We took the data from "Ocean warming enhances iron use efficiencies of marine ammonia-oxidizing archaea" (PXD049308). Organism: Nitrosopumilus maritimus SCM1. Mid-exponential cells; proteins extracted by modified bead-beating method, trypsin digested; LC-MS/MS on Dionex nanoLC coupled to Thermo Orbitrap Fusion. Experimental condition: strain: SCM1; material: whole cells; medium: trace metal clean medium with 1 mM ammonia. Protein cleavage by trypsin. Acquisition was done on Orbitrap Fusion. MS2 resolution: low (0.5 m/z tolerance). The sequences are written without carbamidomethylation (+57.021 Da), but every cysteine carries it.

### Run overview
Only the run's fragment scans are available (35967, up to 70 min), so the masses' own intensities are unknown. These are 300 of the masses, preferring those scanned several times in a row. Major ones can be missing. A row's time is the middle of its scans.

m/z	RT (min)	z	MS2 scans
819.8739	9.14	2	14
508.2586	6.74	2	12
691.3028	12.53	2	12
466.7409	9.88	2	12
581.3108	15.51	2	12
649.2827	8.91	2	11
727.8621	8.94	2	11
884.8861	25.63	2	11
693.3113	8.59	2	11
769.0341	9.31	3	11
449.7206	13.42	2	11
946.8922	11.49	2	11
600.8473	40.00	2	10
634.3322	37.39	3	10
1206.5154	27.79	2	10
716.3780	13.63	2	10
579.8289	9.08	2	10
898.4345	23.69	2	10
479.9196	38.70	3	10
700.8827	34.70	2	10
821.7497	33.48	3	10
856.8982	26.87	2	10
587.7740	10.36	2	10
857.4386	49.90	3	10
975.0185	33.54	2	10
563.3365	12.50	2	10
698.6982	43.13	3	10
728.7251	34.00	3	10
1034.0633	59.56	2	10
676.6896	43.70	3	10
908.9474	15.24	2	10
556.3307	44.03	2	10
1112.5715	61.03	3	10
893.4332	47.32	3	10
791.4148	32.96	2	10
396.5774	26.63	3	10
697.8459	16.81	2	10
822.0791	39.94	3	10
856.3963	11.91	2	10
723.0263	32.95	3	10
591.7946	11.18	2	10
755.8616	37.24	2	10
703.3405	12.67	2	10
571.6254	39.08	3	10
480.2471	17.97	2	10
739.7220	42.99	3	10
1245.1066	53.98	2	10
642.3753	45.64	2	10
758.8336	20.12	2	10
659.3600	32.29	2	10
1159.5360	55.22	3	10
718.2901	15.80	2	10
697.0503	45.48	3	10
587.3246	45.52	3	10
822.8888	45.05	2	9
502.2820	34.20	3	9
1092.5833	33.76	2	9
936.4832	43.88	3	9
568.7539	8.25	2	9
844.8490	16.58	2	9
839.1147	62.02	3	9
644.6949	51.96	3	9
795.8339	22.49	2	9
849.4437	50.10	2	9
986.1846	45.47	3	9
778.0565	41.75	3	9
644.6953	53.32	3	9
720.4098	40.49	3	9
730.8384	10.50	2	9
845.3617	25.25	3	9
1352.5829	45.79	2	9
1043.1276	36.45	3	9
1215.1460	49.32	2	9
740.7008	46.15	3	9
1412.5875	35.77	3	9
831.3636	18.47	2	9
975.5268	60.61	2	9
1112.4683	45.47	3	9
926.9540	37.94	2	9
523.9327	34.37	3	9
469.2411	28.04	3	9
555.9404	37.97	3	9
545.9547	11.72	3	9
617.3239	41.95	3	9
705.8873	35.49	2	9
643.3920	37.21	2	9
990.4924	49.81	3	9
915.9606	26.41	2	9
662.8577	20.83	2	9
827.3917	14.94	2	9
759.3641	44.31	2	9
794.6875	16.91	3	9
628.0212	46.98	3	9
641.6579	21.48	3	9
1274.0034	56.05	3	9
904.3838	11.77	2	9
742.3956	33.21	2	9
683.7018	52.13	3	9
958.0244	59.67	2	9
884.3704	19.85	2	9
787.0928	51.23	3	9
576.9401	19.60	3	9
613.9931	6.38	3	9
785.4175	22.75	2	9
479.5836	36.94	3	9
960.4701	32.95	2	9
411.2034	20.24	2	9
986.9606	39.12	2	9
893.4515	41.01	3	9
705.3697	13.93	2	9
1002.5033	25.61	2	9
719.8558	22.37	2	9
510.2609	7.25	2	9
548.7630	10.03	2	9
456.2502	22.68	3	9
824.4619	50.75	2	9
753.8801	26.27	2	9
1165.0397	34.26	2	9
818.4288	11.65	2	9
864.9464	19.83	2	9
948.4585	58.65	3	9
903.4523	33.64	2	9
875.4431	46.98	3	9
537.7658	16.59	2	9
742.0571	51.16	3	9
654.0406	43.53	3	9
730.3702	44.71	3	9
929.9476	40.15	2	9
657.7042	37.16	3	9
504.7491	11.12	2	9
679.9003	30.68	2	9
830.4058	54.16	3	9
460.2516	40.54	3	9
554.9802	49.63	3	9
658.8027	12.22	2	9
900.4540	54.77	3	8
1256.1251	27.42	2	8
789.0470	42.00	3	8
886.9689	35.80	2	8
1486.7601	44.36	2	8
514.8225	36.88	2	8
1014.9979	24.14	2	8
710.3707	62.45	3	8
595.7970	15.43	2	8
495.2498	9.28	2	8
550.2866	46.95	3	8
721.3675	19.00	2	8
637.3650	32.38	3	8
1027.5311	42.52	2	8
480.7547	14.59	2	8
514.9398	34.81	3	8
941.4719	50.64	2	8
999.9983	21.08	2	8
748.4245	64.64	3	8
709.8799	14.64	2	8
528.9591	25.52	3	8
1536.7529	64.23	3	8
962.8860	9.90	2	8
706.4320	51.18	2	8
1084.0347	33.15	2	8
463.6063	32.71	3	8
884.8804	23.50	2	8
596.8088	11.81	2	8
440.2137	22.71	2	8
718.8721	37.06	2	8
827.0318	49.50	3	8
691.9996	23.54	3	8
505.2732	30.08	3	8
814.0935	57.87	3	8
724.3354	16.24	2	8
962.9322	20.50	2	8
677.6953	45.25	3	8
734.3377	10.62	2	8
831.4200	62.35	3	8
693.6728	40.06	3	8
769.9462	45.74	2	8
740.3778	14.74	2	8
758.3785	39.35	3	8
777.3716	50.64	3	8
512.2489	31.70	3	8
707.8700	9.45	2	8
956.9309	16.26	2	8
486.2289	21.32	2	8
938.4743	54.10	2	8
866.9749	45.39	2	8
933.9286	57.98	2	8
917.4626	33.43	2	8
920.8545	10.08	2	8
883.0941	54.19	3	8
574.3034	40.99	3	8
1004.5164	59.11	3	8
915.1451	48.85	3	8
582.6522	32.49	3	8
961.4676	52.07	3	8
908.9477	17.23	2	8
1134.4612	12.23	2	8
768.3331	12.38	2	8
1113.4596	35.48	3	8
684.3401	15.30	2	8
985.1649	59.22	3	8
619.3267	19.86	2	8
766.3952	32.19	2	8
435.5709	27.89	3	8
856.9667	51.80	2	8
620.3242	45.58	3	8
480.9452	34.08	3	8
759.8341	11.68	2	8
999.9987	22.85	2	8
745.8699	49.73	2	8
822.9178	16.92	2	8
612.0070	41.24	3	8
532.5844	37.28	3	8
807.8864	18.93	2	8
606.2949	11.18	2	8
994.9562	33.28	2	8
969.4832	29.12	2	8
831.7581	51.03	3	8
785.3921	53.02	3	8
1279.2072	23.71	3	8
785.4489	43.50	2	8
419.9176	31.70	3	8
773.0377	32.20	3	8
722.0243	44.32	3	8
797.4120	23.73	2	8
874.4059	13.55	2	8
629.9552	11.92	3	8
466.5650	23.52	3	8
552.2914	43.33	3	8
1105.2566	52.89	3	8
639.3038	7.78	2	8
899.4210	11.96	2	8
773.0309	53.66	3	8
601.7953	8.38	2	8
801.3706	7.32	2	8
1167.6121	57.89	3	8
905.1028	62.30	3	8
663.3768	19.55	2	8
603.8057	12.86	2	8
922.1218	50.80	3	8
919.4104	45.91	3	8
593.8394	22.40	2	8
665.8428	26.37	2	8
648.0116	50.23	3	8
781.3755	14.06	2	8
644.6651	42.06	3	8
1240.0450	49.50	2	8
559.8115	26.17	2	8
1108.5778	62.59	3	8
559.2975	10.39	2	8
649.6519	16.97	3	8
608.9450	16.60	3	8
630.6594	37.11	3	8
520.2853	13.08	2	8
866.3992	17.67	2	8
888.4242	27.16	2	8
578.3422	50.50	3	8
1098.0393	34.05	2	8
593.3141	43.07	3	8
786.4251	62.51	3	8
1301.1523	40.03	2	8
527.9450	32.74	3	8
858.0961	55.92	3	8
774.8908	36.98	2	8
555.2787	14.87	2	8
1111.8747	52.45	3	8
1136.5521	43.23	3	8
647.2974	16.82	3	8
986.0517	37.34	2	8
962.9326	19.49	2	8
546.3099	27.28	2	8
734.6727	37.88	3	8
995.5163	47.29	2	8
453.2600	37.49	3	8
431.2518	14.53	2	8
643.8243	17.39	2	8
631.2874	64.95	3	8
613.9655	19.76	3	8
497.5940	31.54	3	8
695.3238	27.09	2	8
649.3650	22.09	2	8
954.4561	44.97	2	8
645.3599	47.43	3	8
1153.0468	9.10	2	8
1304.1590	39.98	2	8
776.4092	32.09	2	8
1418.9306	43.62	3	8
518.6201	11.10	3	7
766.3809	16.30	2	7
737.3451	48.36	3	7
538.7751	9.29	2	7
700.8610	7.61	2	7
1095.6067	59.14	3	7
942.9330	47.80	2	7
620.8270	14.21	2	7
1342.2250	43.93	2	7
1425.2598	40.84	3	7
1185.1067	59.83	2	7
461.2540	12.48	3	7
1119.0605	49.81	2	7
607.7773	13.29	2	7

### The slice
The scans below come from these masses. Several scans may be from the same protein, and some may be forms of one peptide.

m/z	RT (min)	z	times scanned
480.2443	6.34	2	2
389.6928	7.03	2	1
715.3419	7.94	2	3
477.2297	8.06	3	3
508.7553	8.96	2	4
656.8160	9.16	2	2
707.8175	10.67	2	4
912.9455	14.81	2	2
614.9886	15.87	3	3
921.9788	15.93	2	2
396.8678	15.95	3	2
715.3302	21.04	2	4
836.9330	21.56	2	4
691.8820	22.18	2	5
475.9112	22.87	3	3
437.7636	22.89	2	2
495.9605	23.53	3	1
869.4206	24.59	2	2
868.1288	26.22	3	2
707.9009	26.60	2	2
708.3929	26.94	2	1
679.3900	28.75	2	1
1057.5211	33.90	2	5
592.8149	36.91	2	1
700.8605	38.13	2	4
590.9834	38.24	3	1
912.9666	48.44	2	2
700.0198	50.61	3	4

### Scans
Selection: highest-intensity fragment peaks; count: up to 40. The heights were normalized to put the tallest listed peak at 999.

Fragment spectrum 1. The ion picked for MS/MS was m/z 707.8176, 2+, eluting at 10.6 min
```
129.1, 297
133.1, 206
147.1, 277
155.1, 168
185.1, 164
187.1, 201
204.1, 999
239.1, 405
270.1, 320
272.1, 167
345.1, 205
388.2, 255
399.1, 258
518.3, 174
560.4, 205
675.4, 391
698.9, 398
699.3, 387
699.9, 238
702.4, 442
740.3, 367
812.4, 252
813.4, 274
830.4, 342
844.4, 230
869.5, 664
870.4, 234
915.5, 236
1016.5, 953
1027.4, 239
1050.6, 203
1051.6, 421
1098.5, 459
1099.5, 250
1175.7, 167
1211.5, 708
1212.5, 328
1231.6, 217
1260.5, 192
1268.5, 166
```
Likeliest peptide: GPDEFGHDGDAIGK, 99%
Source protein: Phosphoglycerate mutase (Nmar_0537, A9A220)
Assigned peaks: y1 at 147.1, y2 at 204.1, y4 at 388.2, y6 at 560.4, y7 at 675.4, y8 at 812.4, y9 at 869.5, y10 at 1016.5, y12 at 1260.5, b2 at 155.1, b3 at 270.1, b4 at 399.1, b7 at 740.3, b10 at 1027.4, b11 at 1098.5, b12 at 1211.5, b13 at 1268.5, y1-H2O at 129.1, y2-NH3 at 187.1, a5 at 518.3, parent-H2O++ at 698.9, y9 M+1 at 870.4, b11 M+1 at 1099.5, b12 M+1 at 1212.5

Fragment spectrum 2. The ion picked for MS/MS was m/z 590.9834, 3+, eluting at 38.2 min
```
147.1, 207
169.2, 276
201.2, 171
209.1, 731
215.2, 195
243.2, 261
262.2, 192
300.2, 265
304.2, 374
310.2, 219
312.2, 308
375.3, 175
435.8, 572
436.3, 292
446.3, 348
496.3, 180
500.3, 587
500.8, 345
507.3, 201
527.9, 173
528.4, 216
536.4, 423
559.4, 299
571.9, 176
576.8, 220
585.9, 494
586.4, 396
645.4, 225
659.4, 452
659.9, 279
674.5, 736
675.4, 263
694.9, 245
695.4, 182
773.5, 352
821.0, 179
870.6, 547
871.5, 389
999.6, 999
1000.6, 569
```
Likeliest peptide: MGDLIEIPLEDRLEK, 90%
Source protein: Pyruvate carboxyltransferase (Nmar_1293, A9A1L0)
Assigned peaks: y1 at 147.1, y8 at 999.6, y8++ at 500.3, b3 at 304.2, b6 at 659.4, y4-NH3 or y13+++ at 528.4, y8 M+1 at 1000.6

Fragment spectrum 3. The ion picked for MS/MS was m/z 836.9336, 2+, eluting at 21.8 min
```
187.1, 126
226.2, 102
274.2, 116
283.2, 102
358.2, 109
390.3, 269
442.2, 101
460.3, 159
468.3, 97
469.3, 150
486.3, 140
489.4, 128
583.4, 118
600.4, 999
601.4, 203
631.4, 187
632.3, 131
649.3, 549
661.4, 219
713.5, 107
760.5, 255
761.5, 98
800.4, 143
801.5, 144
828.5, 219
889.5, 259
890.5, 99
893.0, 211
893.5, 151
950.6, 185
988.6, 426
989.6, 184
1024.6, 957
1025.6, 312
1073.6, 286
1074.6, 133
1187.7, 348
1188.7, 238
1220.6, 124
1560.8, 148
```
Likeliest peptide: DAGNKYPDVIPINEK, 99%
Source protein: Phosphoglycerate mutase (Nmar_0537, A9A220)
Assigned peaks: y3 at 390.3, y5 at 600.4, y6 at 713.5, y9 at 1024.6, y10 at 1187.7, b2 at 187.1, b4 at 358.2, b5 at 486.3, b6 at 649.3, b10 at 1073.6, y5-NH3 at 583.4, b3-H2O at 226.2, b5-H2O at 468.3, b5-NH3 at 469.3, b6-H2O at 631.4, y5 M+1 at 601.4, y9 M+1 at 1025.6, b10 M+1 at 1074.6, y10 M+1 at 1188.7

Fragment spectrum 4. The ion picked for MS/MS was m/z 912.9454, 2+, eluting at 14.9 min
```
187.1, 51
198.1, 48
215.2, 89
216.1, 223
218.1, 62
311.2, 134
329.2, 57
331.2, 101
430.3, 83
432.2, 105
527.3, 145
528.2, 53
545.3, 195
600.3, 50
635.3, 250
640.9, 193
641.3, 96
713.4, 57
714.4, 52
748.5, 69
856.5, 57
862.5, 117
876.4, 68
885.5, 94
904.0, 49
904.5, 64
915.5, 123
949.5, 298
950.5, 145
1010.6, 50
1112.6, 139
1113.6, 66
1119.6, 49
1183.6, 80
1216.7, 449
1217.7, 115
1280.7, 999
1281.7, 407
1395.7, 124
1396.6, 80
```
Likeliest peptide: ITNTDPAYSNIGGM(+15.99)GVAK, 99%
Source protein: Phosphoglycerate mutase (Nmar_0537, A9A220)
Assigned peaks: y2 at 218.1, y7 at 635.3, y8 at 748.5, y9 at 862.5, y9++ at 432.2, y10 at 949.5, y11 at 1112.6, y12 at 1183.6, y13 at 1280.7, y13++ at 640.9, y14 at 1395.7, y17++ at 856.5, b2 at 215.2, b3 at 329.2, b4 at 430.3, b5 at 545.3, b7 at 713.4, b8 at 876.4, b2-NH3 at 198.1, b3-H2O at 311.2, b5-H2O at 527.3, a2 at 187.1, parent-H2O++ at 904.0, y10 M+1 at 950.5, y11 M+1 at 1113.6, y13 M+1 at 1281.7, y14 M+1 at 1396.6

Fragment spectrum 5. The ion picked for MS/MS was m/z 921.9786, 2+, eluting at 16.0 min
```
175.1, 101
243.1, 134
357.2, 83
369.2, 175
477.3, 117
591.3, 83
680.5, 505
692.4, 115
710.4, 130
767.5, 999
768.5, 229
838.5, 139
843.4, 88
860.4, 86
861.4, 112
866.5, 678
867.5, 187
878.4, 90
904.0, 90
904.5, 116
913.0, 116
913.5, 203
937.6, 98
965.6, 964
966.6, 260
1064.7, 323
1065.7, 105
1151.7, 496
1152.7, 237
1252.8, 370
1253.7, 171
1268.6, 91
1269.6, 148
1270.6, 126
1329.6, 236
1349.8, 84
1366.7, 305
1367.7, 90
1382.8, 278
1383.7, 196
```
Likeliest peptide: FSNQNTSVVVSPTIGHR, 99%
Source protein: Phosphoglycerate mutase (Nmar_0537, A9A220)
Assigned peaks: y1 at 175.1, y3 at 369.2, y6 at 680.5, y7 at 767.5, y8 at 866.5, y9 at 965.6, y10 at 1064.7, y11 at 1151.7, y12 at 1252.8, y13 at 1366.7, b4 at 477.3, b5 at 591.3, b6 at 692.4, b8 at 878.4, y13-NH3 at 1349.8, b8-H2O at 860.4, b8-NH3 at 861.4, parent-H2O++ at 913.0, y7 M+1 at 768.5, y8 M+1 at 867.5, y9 M+1 at 966.6, y10 M+1 at 1065.7, y11 M+1 at 1152.7, y12 M+1 at 1253.7, y13 M+1 at 1367.7

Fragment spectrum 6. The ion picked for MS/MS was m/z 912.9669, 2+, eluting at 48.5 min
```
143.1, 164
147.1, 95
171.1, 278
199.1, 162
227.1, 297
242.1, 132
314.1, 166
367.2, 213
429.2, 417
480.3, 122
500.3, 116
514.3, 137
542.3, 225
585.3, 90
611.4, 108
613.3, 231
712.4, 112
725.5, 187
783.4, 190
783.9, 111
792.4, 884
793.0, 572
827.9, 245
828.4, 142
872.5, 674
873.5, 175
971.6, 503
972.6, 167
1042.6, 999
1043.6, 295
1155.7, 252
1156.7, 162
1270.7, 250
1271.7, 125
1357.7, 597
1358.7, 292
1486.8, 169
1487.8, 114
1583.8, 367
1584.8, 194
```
Likeliest peptide: GIAPESDIAVFNMLGYK, 99%
Source protein: Phosphoglycerate mutase (Nmar_0537, A9A220)
Assigned peaks: y1 at 147.1, y3 at 367.2, y4 at 480.3, y5 at 611.4, y6 at 725.5, y7 at 872.5, y8 at 971.6, y9 at 1042.6, y10 at 1155.7, y11 at 1270.7, y12 at 1357.7, y13 at 1486.8, y14 at 1583.8, y14++ at 792.4, y15++ at 827.9, b2 at 171.1, b3 at 242.1, b8 at 783.4, a2 at 143.1, y7 M+1 at 873.5, y8 M+1 at 972.6, y9 M+1 at 1043.6, y10 M+1 at 1156.7, y11 M+1 at 1271.7, y12 M+1 at 1358.7, y13 M+1 at 1487.8, y14 M+1 at 1584.8

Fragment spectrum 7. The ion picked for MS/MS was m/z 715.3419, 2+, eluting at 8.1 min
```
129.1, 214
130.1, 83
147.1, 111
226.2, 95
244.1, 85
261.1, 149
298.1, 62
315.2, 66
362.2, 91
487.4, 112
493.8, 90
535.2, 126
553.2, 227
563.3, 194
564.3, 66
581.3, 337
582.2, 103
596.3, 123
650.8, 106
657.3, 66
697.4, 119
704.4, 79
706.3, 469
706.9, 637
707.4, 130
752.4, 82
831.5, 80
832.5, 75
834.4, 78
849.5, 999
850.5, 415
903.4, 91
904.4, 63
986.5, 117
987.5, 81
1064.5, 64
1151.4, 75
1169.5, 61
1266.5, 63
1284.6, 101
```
Likeliest peptide: EGEQHPGVSFTNK, 99%
Source protein: Pyruvate carboxyltransferase (Nmar_1293, A9A1L0)
Assigned peaks: y1 at 147.1, y2 at 261.1, y3 at 362.2, y5 at 596.3, y7 at 752.4, y8 at 849.5, y9 at 986.5, y9++ at 493.8, y12++ at 650.8, b5 at 581.3, b8 at 834.4, b11 at 1169.5, y1-H2O at 129.1, y2-NH3 at 244.1, y8-H2O at 831.5, b3-H2O at 298.1, b5-H2O at 563.3, b9-H2O at 903.4, b11-H2O at 1151.4, b12-NH3 at 1266.5, a5 at 553.2, parent-H2O++ at 706.3, b5 M+1 at 582.2, y8 M+1 at 850.5, y9 M+1 at 987.5

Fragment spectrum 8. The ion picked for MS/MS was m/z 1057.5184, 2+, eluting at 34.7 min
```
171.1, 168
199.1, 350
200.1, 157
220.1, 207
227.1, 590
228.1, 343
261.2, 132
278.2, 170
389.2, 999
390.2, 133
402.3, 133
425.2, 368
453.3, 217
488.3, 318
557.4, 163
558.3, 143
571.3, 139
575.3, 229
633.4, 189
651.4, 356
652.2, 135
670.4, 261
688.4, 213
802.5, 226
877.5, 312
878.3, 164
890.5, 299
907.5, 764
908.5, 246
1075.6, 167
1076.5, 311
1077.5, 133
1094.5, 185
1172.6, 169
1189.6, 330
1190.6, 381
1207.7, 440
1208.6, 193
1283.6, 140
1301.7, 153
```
Likeliest peptide: TGAAYLM(+15.99)SLLGLDKDDESAK, 90%
Source protein: Pyruvate carboxyltransferase (Nmar_1293, A9A1L0)
Assigned peaks: y8 at 907.5, y11 at 1190.6, b11 at 1094.5, b12 at 1207.7, y8-NH3 at 890.5, y11-H2O at 1172.6, b11-H2O at 1076.5, b12-H2O at 1189.6, y8 M+1 at 908.5, b12 M+1 at 1208.6

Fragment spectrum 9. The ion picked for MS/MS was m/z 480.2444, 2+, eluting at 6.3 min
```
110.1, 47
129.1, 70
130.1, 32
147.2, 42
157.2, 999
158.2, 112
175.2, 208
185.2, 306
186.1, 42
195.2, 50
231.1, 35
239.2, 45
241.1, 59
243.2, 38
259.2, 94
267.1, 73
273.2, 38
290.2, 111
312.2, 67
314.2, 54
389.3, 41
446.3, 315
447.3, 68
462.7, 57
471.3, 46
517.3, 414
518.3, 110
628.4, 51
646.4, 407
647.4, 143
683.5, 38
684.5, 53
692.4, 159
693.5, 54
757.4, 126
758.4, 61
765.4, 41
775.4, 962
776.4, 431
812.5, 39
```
Likeliest peptide: AIEEAGVDR, 99%
Source protein: Pyruvate carboxyltransferase (Nmar_1293, A9A1L0)
Assigned peaks: y1 at 175.2, y2 at 290.2, y3 at 389.3, y4 at 446.3, y5 at 517.3, y5++ at 259.2, y6 at 646.4, y7 at 775.4, b2 at 185.2, b3 at 314.2, y2-NH3 at 273.2, y6-H2O at 628.4, a2 at 157.2, y7-H2O or a8 at 757.4, parent-H2O++ at 471.3, y4 M+1 at 447.3, y5 M+1 at 518.3, y6 M+1 at 647.4, y7 M+1 at 776.4

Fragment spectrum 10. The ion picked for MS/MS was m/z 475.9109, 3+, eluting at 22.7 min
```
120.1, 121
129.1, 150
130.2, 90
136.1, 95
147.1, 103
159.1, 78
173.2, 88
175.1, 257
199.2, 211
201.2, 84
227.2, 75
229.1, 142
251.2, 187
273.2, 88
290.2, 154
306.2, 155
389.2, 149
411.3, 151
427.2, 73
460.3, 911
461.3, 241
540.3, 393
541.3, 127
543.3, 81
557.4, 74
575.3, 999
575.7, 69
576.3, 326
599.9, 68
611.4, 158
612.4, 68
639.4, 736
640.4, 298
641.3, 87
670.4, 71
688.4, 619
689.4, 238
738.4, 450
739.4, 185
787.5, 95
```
Likeliest peptide: LHCEVVLDGLDR, 99%
Source protein: NAD kinase (nadK, A9A2A6)
Assigned peaks: y1 at 175.1, y2 at 290.2, y4 at 460.3, y5 at 575.3, y6 at 688.4, y7 at 787.5, b2 at 251.2, b3 at 411.3, b4 at 540.3, b5 at 639.4, b6 at 738.4, y2-NH3 at 273.2, y5-H2O at 557.4, y6-H2O at 670.4, a5 at 611.4, y4 M+1 at 461.3, b4 M+1 at 541.3, b5 M+1 at 640.4, y6 M+1 at 689.4, b6 M+1 at 739.4

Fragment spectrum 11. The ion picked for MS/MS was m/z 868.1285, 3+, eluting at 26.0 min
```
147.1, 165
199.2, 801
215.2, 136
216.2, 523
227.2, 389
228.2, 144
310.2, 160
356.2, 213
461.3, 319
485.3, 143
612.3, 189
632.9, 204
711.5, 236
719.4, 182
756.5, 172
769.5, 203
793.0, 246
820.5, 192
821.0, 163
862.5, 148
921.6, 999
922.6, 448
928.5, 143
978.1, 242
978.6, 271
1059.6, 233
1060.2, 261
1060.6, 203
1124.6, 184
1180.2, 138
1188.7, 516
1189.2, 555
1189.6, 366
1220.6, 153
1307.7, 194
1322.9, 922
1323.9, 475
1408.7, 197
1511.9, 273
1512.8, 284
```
Likeliest peptide: LIEEYTTIKPYDSKPIVGSSAYK, 99%
Source protein: Pyruvate carboxyltransferase (Nmar_1293, A9A1L0)
Assigned peaks: y1 at 147.1, y2 at 310.2, y6 at 612.3, y7 at 711.5, y9 at 921.6, y9++ at 461.3, y14 at 1511.9, y14++ at 756.5, y15++ at 820.5, y18++ at 978.1, y21+++ at 793.0, b2 at 227.2, b3 at 356.2, b4 at 485.3, a2 at 199.2, b10 or y21++ at 1188.7, parent-H2O+++ at 862.5, y9 M+1 at 922.6, y14 M+1 at 1512.8

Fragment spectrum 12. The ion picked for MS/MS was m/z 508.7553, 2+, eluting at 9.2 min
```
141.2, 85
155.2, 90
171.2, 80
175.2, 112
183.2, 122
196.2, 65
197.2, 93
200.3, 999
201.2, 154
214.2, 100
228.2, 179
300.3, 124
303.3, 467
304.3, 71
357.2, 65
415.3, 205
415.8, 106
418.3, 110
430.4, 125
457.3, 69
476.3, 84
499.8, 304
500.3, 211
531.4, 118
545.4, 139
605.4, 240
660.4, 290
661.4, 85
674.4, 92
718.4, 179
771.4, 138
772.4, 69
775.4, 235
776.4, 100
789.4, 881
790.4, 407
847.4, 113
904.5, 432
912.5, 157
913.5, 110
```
Likeliest peptide: NIEEIDQR, 99%
Source protein: Phosphoglycerate mutase (Nmar_0537, A9A220)
Assigned peaks: y1 at 175.2, y2 at 303.3, y3 at 418.3, y4 at 531.4, y5 at 660.4, y6 at 789.4, b2 at 228.2, b3 at 357.2, y6-H2O at 771.4, a2 at 200.3, parent-H2O++ at 499.8, y5 M+1 at 661.4, y6 M+1 at 790.4

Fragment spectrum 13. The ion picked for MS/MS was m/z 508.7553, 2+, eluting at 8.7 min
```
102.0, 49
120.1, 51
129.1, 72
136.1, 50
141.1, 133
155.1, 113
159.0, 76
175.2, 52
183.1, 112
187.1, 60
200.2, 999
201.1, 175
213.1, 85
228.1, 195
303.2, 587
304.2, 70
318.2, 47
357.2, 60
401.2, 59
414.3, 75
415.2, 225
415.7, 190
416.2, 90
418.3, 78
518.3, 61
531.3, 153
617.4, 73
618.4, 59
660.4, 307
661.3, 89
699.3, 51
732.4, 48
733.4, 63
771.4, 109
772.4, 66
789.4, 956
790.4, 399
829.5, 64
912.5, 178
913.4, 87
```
The same precursor as scan 12 and at about the same time. The peaks in common include that scan's b2, b3, y1, y2, y3, y4, y5 and y6.
Likeliest peptide: NIEEIDQR, 99%
Source protein: Phosphoglycerate mutase (Nmar_0537, A9A220)
Assigned peaks: y1 at 175.2, y2 at 303.2, y3 at 418.3, y4 at 531.3, y5 at 660.4, y6 at 789.4, b2 at 228.1, b3 at 357.2, y3-NH3 at 401.2, y6-H2O at 771.4, a2 at 200.2, y5 M+1 at 661.3, y6 M+1 at 790.4

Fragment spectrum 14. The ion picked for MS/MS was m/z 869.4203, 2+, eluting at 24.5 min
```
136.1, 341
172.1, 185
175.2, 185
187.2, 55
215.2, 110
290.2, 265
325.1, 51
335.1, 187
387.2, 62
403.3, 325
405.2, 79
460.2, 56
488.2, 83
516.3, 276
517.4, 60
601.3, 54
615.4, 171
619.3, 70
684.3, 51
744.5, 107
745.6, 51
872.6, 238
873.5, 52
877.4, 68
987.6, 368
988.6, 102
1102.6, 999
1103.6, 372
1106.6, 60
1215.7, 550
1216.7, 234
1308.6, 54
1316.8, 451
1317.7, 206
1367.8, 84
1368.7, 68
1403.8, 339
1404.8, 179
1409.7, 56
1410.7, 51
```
Likeliest peptide: GNYSTLDDQEVIIDR, 99%
Source protein: Phosphoglycerate mutase (Nmar_0537, A9A220)
Assigned peaks: y1 at 175.2, y2 at 290.2, y3 at 403.3, y4 at 516.3, y5 at 615.4, y6 at 744.5, y7 at 872.6, y8 at 987.6, y9 at 1102.6, y10 at 1215.7, y11 at 1316.8, y12 at 1403.8, b2 at 172.1, b3 at 335.1, b4-NH3 at 405.2, b6-NH3 at 619.3, b10-NH3 at 1106.6, Y immonium at 136.1, y4 M+1 at 517.4, y6 M+1 at 745.6, y7 M+1 at 873.5, y8 M+1 at 988.6, y9 M+1 at 1103.6, y10 M+1 at 1216.7, y11 M+1 at 1317.7, y12 M+1 at 1404.8

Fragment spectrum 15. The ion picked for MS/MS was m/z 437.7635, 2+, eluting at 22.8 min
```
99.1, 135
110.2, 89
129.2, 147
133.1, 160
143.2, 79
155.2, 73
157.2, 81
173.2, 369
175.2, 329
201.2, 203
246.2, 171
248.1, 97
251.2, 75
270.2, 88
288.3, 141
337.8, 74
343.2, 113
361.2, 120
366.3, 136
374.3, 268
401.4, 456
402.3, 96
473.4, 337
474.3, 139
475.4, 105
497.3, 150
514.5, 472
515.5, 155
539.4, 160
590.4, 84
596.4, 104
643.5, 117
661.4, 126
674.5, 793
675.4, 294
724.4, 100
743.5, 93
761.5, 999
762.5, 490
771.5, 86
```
Likeliest peptide: LSCILLR, 99%
Source protein: Phosphoglycerate mutase (Nmar_0537, A9A220)
Assigned peaks: y1 at 175.2, y2 at 288.3, y3 at 401.4, y4 at 514.5, y5 at 674.5, y5++ at 337.8, y6 at 761.5, b2 at 201.2, b3 at 361.2, y1-H2O at 157.2, y2-H2O at 270.2, y6-H2O at 743.5, b3-H2O at 343.2, a2 at 173.2, y3 M+1 at 402.3, y4 M+1 at 515.5, y5 M+1 at 675.4, y6 M+1 at 762.5

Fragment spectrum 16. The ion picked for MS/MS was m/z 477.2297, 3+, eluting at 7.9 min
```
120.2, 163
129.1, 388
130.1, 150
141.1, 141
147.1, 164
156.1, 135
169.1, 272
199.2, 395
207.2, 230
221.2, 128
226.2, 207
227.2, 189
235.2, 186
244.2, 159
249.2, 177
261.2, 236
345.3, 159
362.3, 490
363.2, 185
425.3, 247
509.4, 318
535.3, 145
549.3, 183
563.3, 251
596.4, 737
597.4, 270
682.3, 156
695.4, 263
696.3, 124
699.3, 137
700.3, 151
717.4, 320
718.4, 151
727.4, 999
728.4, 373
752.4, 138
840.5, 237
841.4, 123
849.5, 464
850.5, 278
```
Same neutral mass as scan 7, in a different charge state and at about the same time. Recurring here: scan 7's y1, y2, y3, y5, y7 and y8.
Likeliest peptide: EGEQHPGVSFTNK, 99%
Source protein: Pyruvate carboxyltransferase (Nmar_1293, A9A1L0)
Assigned peaks: y1 at 147.1, y2 at 261.2, y3 at 362.3, y4 at 509.4, y5 at 596.4, y6 at 695.4, y7 at 752.4, y8 at 849.5, y8++ at 425.3, y1-H2O at 129.1, y3-NH3 at 345.3, b2-H2O at 169.1, b5-H2O at 563.3, b7-H2O at 717.4, F immonium at 120.2, y5 M+1 at 597.4, y6 M+1 at 696.3, b7-H2O M+1 at 718.4, y8 M+1 at 850.5

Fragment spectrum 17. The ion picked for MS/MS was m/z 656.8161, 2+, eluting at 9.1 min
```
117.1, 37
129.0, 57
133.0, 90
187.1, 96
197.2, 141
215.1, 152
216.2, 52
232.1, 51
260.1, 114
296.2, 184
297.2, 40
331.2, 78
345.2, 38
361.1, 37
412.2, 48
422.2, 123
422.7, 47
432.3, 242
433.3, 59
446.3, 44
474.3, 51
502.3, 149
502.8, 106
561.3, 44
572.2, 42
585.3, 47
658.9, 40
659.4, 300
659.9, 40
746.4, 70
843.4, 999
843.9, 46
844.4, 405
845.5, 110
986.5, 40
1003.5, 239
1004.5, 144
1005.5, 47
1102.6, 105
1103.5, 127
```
Likeliest peptide: unassigned

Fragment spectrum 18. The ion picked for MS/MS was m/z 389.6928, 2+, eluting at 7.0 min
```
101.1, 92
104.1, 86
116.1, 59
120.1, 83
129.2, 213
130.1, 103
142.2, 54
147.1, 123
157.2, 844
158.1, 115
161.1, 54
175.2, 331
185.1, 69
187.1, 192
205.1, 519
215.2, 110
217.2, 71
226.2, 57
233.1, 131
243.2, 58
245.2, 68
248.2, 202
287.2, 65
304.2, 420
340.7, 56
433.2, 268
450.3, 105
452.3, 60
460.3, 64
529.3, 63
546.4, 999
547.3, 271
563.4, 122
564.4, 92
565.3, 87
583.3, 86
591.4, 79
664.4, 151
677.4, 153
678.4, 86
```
Likeliest peptide: MTEAQAK, 85%; else something unlisted, 15%
Source protein: Phosphoglycerate mutase (Nmar_0537, A9A220)
Assigned peaks: y1 at 147.1, y5 at 546.4, b2 at 233.1, b4 at 433.2, y1-H2O at 129.2, y5-NH3 at 529.3, b2-H2O at 215.2, a2 at 205.1, y5 M+1 at 547.3

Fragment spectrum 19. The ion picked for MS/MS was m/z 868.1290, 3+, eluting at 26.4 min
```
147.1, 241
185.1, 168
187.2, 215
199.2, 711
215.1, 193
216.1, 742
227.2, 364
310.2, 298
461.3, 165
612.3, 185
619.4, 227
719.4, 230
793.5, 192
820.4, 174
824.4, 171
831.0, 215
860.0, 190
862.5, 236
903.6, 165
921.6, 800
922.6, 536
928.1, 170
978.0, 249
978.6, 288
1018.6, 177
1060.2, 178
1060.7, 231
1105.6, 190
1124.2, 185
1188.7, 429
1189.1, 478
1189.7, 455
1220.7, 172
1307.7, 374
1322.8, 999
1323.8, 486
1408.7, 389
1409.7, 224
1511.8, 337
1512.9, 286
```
The same precursor as scan 11 and at about the same time. Recurring here: that scan's y1, y2, y6, y9, y9++, y14, y15++ and y18++.
Likeliest peptide: LIEEYTTIKPYDSKPIVGSSAYK, 99%
Source protein: Pyruvate carboxyltransferase (Nmar_1293, A9A1L0)
Assigned peaks: y1 at 147.1, y2 at 310.2, y6 at 612.3, y8 at 824.4, y9 at 921.6, y9++ at 461.3, y14 at 1511.8, y15++ at 820.4, y18++ at 978.0, y20++ at 1124.2, b2 at 227.2, y9-H2O at 903.6, a2 at 199.2, b10 or y21++ at 1188.7, parent-H2O+++ at 862.5, y9 M+1 at 922.6, y14 M+1 at 1512.9

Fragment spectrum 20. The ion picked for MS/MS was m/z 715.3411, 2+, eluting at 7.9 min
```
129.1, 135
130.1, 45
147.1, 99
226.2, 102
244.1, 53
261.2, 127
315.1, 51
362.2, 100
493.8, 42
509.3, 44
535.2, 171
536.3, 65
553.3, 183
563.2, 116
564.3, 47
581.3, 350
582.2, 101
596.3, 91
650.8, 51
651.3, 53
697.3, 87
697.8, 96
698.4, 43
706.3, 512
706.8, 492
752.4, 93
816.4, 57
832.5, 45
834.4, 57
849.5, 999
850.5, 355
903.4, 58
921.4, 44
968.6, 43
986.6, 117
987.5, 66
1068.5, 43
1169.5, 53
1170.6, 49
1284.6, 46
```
The same neutral mass as scan 16, at another charge and at about the same time. Shared peaks include that scan's y1, y2, y3, y4, y5, y7 and y8.
Likeliest peptide: EGEQHPGVSFTNK, 99%
Source protein: Pyruvate carboxyltransferase (Nmar_1293, A9A1L0)
Assigned peaks: y1 at 147.1, y2 at 261.2, y3 at 362.2, y4 at 509.3, y5 at 596.3, y7 at 752.4, y8 at 849.5, y9 at 986.6, y9++ at 493.8, y12++ at 651.3, b5 at 581.3, b8 at 834.4, b9 at 921.4, b10 at 1068.5, b11 at 1169.5, y1-H2O at 129.1, y2-NH3 at 244.1, y8-NH3 at 832.5, y9-H2O at 968.6, b5-H2O at 563.2, b8-H2O at 816.4, b9-H2O at 903.4, a5 at 553.3, parent-H2O++ at 706.3, b5 M+1 at 582.2, y8 M+1 at 850.5, y9 M+1 at 987.5, b11 M+1 at 1170.6

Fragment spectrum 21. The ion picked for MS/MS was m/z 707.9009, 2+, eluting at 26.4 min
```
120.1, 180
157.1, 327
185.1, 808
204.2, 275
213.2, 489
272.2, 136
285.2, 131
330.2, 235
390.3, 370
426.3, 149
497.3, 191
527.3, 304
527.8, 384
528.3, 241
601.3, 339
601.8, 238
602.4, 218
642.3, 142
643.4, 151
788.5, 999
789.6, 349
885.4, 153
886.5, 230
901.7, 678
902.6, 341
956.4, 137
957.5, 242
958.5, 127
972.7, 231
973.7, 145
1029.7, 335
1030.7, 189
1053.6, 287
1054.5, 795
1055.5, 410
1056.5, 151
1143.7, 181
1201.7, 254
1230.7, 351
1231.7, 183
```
Likeliest peptide: IASNGAIGEVISVGK, 99%
Source protein: Phosphoglycerate mutase (Nmar_0537, A9A220)
Assigned peaks: y2 at 204.2, y4 at 390.3, y6 at 602.4, y8 at 788.5, y9 at 901.7, y10 at 972.7, y11 at 1029.7, y12 at 1143.7, y13 at 1230.7, b2 at 185.1, b3 at 272.2, y3-H2O at 285.2, b5-NH3 at 426.3, b6-NH3 at 497.3, a2 at 157.1, y8 M+1 at 789.6, y9 M+1 at 902.6, y10 M+1 at 973.7, y11 M+1 at 1030.7, y13 M+1 at 1231.7

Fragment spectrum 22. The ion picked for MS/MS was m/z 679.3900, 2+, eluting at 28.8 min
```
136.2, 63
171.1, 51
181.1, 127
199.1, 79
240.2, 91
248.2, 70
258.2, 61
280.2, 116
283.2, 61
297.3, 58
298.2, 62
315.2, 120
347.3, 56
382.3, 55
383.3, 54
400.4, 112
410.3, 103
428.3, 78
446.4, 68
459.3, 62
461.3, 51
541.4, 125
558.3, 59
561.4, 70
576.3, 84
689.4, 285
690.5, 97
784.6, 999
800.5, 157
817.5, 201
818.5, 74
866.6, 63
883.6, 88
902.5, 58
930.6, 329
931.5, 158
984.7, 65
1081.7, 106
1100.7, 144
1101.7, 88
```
Likeliest peptide: GSIGLLQGADVVTK, 99%
Source protein: Phosphoglycerate mutase (Nmar_0537, A9A220)
Assigned peaks: y2 at 248.2, y3 at 347.3, y4 at 446.4, y5 at 561.4, y7 at 689.4, y8 at 817.5, y9 at 930.6, y11 at 1100.7, b3 at 258.2, b4 at 315.2, b6 at 541.4, y8-NH3 at 800.5, b3-H2O at 240.2, b4-H2O at 297.3, b4-NH3 at 298.2, b5-H2O at 410.3, a5 at 400.4, y7 M+1 at 690.5, y8 M+1 at 818.5, y9 M+1 at 931.5, y11 M+1 at 1101.7

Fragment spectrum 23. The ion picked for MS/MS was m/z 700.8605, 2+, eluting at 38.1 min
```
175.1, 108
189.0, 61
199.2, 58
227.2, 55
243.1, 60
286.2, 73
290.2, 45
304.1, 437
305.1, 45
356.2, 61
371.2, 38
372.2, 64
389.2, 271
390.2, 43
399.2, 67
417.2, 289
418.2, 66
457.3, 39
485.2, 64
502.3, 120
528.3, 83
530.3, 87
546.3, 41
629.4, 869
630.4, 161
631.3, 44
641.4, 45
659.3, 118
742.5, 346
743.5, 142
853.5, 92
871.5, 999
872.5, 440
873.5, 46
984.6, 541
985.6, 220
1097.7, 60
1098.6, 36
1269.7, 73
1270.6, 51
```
Relative to scan 2, this peptide measures about 370.22 Da lighter. Recurring here: scan 2's b3 and b6. Moved by the same mass: that scan's y8 to 629.4 (y5 here).
Likeliest peptide: MGDLIEIPLEDR, 99%
Source protein: Pyruvate carboxyltransferase (Nmar_1293, A9A1L0)
Assigned peaks: y1 at 175.1, y2 at 290.2, y5 at 629.4, y6 at 742.5, y7 at 871.5, y8 at 984.6, y9 at 1097.7, y11 at 1269.7, b2 at 189.0, b3 at 304.1, b4 at 417.2, b5 at 530.3, b6 at 659.3, y7-H2O at 853.5, b3-H2O at 286.2, b4-H2O at 399.2, b6-H2O at 641.4, a4 at 389.2, a5 at 502.3, b4 M+1 at 418.2, y5 M+1 at 630.4, y6 M+1 at 743.5, y7 M+1 at 872.5, y8 M+1 at 985.6, y9 M+1 at 1098.6, y11 M+1 at 1270.6

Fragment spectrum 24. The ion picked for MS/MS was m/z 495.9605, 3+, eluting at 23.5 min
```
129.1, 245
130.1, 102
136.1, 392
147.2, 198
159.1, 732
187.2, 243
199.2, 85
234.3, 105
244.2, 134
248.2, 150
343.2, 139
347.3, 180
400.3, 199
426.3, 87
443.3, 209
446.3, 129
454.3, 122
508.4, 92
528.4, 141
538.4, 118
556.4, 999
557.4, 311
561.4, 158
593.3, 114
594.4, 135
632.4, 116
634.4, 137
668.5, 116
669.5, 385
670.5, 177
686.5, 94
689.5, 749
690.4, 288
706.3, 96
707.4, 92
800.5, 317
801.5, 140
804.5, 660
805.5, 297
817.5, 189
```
Relative to scan 22, the neutral mass is about 128.09 Da heavier. Shared peaks include scan 22's y2, y3, y4, y5, y7 and y8. Moved by the same mass: that scan's b4 to 443.3 (b5 here), b6 to 669.5 (b7 here).
Likeliest peptide: KGSIGLLQGADVVTK, 99%
Source protein: Phosphoglycerate mutase (Nmar_0537, A9A220)
Assigned peaks: y1 at 147.2, y2 at 248.2, y3 at 347.3, y4 at 446.3, y5 at 561.4, y6 at 632.4, y7 at 689.5, y8 at 817.5, b5 at 443.3, b6 at 556.4, b7 at 669.5, y1-H2O at 129.1, y8-H2O++ at 400.3, b5-NH3 at 426.3, b6-H2O at 538.4, a6 at 528.4, b6 M+1 at 557.4, y7 M+1 at 690.4

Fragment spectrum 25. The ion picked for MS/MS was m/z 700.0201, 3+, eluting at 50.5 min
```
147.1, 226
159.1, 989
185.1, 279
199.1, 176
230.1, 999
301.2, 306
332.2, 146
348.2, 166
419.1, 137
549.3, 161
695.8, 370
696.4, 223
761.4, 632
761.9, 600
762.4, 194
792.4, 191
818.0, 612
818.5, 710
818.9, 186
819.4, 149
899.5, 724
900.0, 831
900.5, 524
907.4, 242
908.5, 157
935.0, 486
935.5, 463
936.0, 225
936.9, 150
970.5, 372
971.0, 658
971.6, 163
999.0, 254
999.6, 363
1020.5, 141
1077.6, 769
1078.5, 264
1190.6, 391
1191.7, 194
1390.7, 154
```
Likeliest peptide: TGAAYLMSLLGLDKDDESAK, 99%
Source protein: Pyruvate carboxyltransferase (Nmar_1293, A9A1L0)
Assigned peaks: y1 at 147.1, y7 at 792.4, y8 at 907.4, y9 at 1020.5, y10 at 1077.6, y11 at 1190.6, y13 at 1390.7, y13++ at 695.8, y14++ at 761.4, y15++ at 818.0, y16++ at 899.5, y17++ at 935.0, y18++ at 971.0, y19++ at 999.0, b2 at 159.1, b3 at 230.1, b4 at 301.2, y5 or a6 at 549.3

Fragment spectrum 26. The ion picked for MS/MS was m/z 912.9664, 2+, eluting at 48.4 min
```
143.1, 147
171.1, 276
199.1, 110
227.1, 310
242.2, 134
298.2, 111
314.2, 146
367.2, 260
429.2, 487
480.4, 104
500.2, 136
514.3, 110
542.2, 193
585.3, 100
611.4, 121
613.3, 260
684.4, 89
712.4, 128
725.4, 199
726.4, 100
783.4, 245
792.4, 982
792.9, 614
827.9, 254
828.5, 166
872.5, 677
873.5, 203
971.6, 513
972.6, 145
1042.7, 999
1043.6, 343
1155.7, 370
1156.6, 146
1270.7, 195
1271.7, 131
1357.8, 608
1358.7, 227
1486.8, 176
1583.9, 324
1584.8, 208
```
The same precursor as scan 6 and at about the same time. Recurring here: scan 6's y9, y10, y11, y12, y13, y14, y14++ and y15++.
Likeliest peptide: GIAPESDIAVFNMLGYK, 99%
Source protein: Phosphoglycerate mutase (Nmar_0537, A9A220)
Assigned peaks: y3 at 367.2, y4 at 480.4, y5 at 611.4, y6 at 725.4, y7 at 872.5, y8 at 971.6, y9 at 1042.7, y10 at 1155.7, y11 at 1270.7, y12 at 1357.8, y13 at 1486.8, y14 at 1583.9, y14++ at 792.4, y15++ at 827.9, b2 at 171.1, b3 at 242.2, b8 at 783.4, a2 at 143.1, y6 M+1 at 726.4, y7 M+1 at 873.5, y8 M+1 at 972.6, y9 M+1 at 1043.6, y10 M+1 at 1156.6, y11 M+1 at 1271.7, y12 M+1 at 1358.7, y14 M+1 at 1584.8

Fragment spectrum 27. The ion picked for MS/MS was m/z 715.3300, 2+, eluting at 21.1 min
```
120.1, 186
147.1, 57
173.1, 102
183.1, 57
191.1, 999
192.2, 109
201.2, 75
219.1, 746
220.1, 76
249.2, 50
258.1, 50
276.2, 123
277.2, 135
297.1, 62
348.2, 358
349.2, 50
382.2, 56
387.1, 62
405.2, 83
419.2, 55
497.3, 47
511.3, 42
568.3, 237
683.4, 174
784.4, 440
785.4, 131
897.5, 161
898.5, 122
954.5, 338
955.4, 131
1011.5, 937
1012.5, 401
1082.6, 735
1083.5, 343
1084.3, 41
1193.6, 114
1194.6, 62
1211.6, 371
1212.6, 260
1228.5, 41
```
Likeliest peptide: AFEAGGLTDYEEK, 99%
Source protein: Phosphoglycerate mutase (Nmar_0537, A9A220)
Assigned peaks: y1 at 147.1, y2 at 276.2, y3 at 405.2, y4 at 568.3, y5 at 683.4, y6 at 784.4, y7 at 897.5, y8 at 954.5, y9 at 1011.5, y10 at 1082.6, y11 at 1211.6, b2 at 219.1, b3 at 348.2, b4 at 419.2, y2-H2O at 258.1, y3-H2O at 387.1, y9-H2O++ at 497.3, y11-H2O at 1193.6, b2-H2O at 201.2, a2 at 191.1, F immonium at 120.1, y6 M+1 at 785.4, y8 M+1 at 955.4, y9 M+1 at 1012.5, y10 M+1 at 1083.5, y11 M+1 at 1212.6

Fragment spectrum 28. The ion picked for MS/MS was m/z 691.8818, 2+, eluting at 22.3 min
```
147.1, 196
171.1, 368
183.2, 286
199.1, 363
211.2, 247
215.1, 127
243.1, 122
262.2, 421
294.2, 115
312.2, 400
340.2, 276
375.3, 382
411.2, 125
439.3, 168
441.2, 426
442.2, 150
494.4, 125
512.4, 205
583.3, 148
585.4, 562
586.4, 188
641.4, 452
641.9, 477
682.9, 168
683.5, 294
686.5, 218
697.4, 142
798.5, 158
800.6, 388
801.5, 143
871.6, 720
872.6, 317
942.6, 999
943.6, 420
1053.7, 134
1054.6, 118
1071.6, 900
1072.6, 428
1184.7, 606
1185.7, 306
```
Likeliest peptide: TPLEAANTPILDK, 99%
Source protein: Phosphoglycerate mutase (Nmar_0537, A9A220)
Assigned peaks: y1 at 147.1, y2 at 262.2, y3 at 375.3, y5 at 585.4, y6 at 686.5, y7 at 800.6, y8 at 871.6, y9 at 942.6, y10 at 1071.6, y11 at 1184.7, y12++ at 641.4, b2 at 199.1, b3 at 312.2, b4 at 441.2, b5 at 512.4, b6 at 583.3, b7 at 697.4, b8 at 798.5, y10-H2O at 1053.7, b3-H2O at 294.2, b5-H2O at 494.4, a2 at 171.1, parent-H2O++ at 682.9, b4 M+1 at 442.2, y5 M+1 at 586.4, y7 M+1 at 801.5, y8 M+1 at 872.6, y9 M+1 at 943.6, y10 M+1 at 1072.6, y11 M+1 at 1185.7

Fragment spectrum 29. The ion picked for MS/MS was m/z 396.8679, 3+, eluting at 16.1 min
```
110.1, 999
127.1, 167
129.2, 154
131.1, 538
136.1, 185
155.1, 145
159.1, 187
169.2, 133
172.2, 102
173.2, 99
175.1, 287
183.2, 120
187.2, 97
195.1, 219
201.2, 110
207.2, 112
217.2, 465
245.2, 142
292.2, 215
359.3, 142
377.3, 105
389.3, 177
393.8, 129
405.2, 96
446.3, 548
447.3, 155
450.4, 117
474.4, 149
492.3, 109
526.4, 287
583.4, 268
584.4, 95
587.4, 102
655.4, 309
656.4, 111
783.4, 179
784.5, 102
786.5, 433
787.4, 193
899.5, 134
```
Likeliest peptide: SAMLMEHTLR, 99%
Source protein: NAD kinase (nadK, A9A2A6)
Assigned peaks: y1 at 175.1, y3 at 389.3, y3++ at 195.1, y4 at 526.4, y5 at 655.4, y6 at 786.5, y6++ at 393.8, y7 at 899.5, y7++ at 450.4, b2 at 159.1, a2 at 131.1, H immonium at 110.1, y5 M+1 at 656.4, y6 M+1 at 787.4

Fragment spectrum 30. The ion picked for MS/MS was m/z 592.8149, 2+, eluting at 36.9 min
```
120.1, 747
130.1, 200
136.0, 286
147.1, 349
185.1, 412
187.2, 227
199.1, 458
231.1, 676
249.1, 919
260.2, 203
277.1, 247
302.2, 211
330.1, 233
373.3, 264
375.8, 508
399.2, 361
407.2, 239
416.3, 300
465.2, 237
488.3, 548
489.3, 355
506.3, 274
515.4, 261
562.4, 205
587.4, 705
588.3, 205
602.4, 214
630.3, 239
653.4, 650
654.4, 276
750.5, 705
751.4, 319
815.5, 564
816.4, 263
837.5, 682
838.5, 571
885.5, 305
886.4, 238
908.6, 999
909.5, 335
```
Likeliest peptide: EFASYVDILK, 99%
Source protein: NAD kinase (nadK, A9A2A6)
Assigned peaks: y1 at 147.1, y2 at 260.2, y3 at 373.3, y4 at 488.3, y5 at 587.4, y6 at 750.5, y6++ at 375.8, y7 at 837.5, y8 at 908.6, b2 at 277.1, y1-NH3 at 130.1, b3-H2O at 330.1, a2 at 249.1, a4 at 407.2, F immonium at 120.1, Y immonium at 136.0, y5 M+1 at 588.3, y6 M+1 at 751.4, y8 M+1 at 909.5

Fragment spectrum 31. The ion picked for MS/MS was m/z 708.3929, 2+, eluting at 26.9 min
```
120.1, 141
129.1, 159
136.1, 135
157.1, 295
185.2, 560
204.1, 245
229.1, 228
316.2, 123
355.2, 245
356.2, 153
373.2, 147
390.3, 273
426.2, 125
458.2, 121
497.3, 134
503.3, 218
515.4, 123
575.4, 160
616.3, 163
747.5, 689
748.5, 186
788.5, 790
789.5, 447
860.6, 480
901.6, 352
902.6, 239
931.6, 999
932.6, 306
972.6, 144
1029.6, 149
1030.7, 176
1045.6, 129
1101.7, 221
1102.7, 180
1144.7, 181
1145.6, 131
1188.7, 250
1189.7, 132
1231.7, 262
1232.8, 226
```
Against scan 21, this peptide measures about 0.98 Da heavier. The peaks in common include scan 21's b2, y2, y4, y8, y9, y10 and y11.
Likeliest peptide: IASN(+0.98)GAIGEVISVGK, 98%
Source protein: Phosphoglycerate mutase (Nmar_0537, A9A220)
Assigned peaks: y2 at 204.1, y4 at 390.3, y5 at 503.3, y8 at 788.5, y9 at 901.6, y10 at 972.6, y11 at 1029.6, y12 at 1144.7, y13 at 1231.7, y13++ at 616.3, b2 at 185.2, y1-H2O at 129.1, y4-NH3 at 373.2, b5-H2O at 426.2, b6-H2O at 497.3, a2 at 157.1, b6 or y11++ at 515.4, y8 M+1 at 789.5, y9 M+1 at 902.6, y12 M+1 at 1145.6, y13 M+1 at 1232.8

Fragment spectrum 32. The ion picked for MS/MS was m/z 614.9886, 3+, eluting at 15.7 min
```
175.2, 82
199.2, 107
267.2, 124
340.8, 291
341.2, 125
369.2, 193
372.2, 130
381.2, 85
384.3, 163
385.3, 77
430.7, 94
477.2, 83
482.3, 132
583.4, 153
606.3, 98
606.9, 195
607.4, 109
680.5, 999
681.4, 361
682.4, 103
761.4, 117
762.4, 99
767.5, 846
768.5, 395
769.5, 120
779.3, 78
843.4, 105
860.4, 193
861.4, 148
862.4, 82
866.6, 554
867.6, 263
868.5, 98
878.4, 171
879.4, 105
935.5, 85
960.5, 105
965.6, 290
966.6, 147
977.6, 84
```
The same neutral mass as scan 5, in a different charge state and at about the same time. Recurring here: scan 5's b4, b8, y1, y3, y6, y7, y8 and y9.
Likeliest peptide: FSNQNTSVVVSPTIGHR, 99%
Source protein: Phosphoglycerate mutase (Nmar_0537, A9A220)
Assigned peaks: y1 at 175.2, y3 at 369.2, y4 at 482.3, y5 at 583.4, y6 at 680.5, y6++ at 340.8, y7 at 767.5, y7++ at 384.3, y8 at 866.6, y9 at 965.6, b4 at 477.2, b7 at 779.3, b8 at 878.4, b9 at 977.6, b7-H2O at 761.4, b8-H2O at 860.4, b8-H2O++ at 430.7, b9-NH3 at 960.5, y7 M+1 at 768.5, y8 M+1 at 867.6, b8 M+1 at 879.4, y9 M+1 at 966.6

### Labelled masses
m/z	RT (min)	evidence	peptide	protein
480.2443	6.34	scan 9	AIEEAGVDR	Pyruvate carboxyltransferase (A9A1L0)
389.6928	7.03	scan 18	MTEAQAK	Phosphoglycerate mutase (A9A220)
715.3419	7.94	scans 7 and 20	EGEQHPGVSFTNK	Pyruvate carboxyltransferase (A9A1L0)
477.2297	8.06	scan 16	EGEQHPGVSFTNK	Pyruvate carboxyltransferase (A9A1L0)
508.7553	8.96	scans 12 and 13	NIEEIDQR	Phosphoglycerate mutase (A9A220)
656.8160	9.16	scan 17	unlabelled	-
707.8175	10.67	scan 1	GPDEFGHDGDAIGK	Phosphoglycerate mutase (A9A220)
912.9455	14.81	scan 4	ITNTDPAYSNIGGM(+15.99)GVAK	Phosphoglycerate mutase (A9A220)
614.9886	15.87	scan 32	FSNQNTSVVVSPTIGHR	Phosphoglycerate mutase (A9A220)
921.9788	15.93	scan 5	FSNQNTSVVVSPTIGHR	Phosphoglycerate mutase (A9A220)
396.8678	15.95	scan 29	SAMLMEHTLR	nadK
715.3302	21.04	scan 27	AFEAGGLTDYEEK	Phosphoglycerate mutase (A9A220)
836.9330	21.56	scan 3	DAGNKYPDVIPINEK	Phosphoglycerate mutase (A9A220)
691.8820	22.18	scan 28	TPLEAANTPILDK	Phosphoglycerate mutase (A9A220)
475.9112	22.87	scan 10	LHCEVVLDGLDR	nadK
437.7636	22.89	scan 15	LSCILLR	Phosphoglycerate mutase (A9A220)
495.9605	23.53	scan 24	KGSIGLLQGADVVTK	Phosphoglycerate mutase (A9A220)
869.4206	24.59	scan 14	GNYSTLDDQEVIIDR	Phosphoglycerate mutase (A9A220)
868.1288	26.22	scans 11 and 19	LIEEYTTIKPYDSKPIVGSSAYK	Pyruvate carboxyltransferase (A9A1L0)
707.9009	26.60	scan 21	IASNGAIGEVISVGK	Phosphoglycerate mutase (A9A220)
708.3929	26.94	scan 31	IASN(+0.98)GAIGEVISVGK	Phosphoglycerate mutase (A9A220)
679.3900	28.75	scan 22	GSIGLLQGADVVTK	Phosphoglycerate mutase (A9A220)
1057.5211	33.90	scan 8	TGAAYLM(+15.99)SLLGLDKDDESAK	Pyruvate carboxyltransferase (A9A1L0)
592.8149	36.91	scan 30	EFASYVDILK	nadK
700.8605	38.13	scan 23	MGDLIEIPLEDR	Pyruvate carboxyltransferase (A9A1L0)
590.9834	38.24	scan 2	MGDLIEIPLEDRLEK	Pyruvate carboxyltransferase (A9A1L0)
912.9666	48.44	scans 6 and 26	GIAPESDIAVFNMLGYK	Phosphoglycerate mutase (A9A220)
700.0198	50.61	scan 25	TGAAYLMSLLGLDKDDESAK	Pyruvate carboxyltransferase (A9A1L0)

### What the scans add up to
- Scans 1, 3, 4, 5, 6, 12, 13, 14, 15, 18, 21, 22, 24, 26, 27, 28, 31 and 32: 14 peptides of Phosphoglycerate mutase (Nmar_0537, A9A220). These scans cover residues 28-72, 102-116, 140-156, 172-189, 244-265, 290-302, 322-335, 338-345 and 398-419 of its 428 residues.
- Scans 2, 7, 8, 9, 11, 16, 19, 20, 23 and 25: 6 peptides of Pyruvate carboxyltransferase (Nmar_1293, A9A1L0). These scans cover residues 36-48, 174-182, 282-304, 344-363 and 374-388 of its 393 residues.
- Scans 10, 29 and 30: 3 peptides of NAD kinase (nadK, A9A2A6). These scans cover residues 85-94, 129-138 and 211-222 of its 332 residues.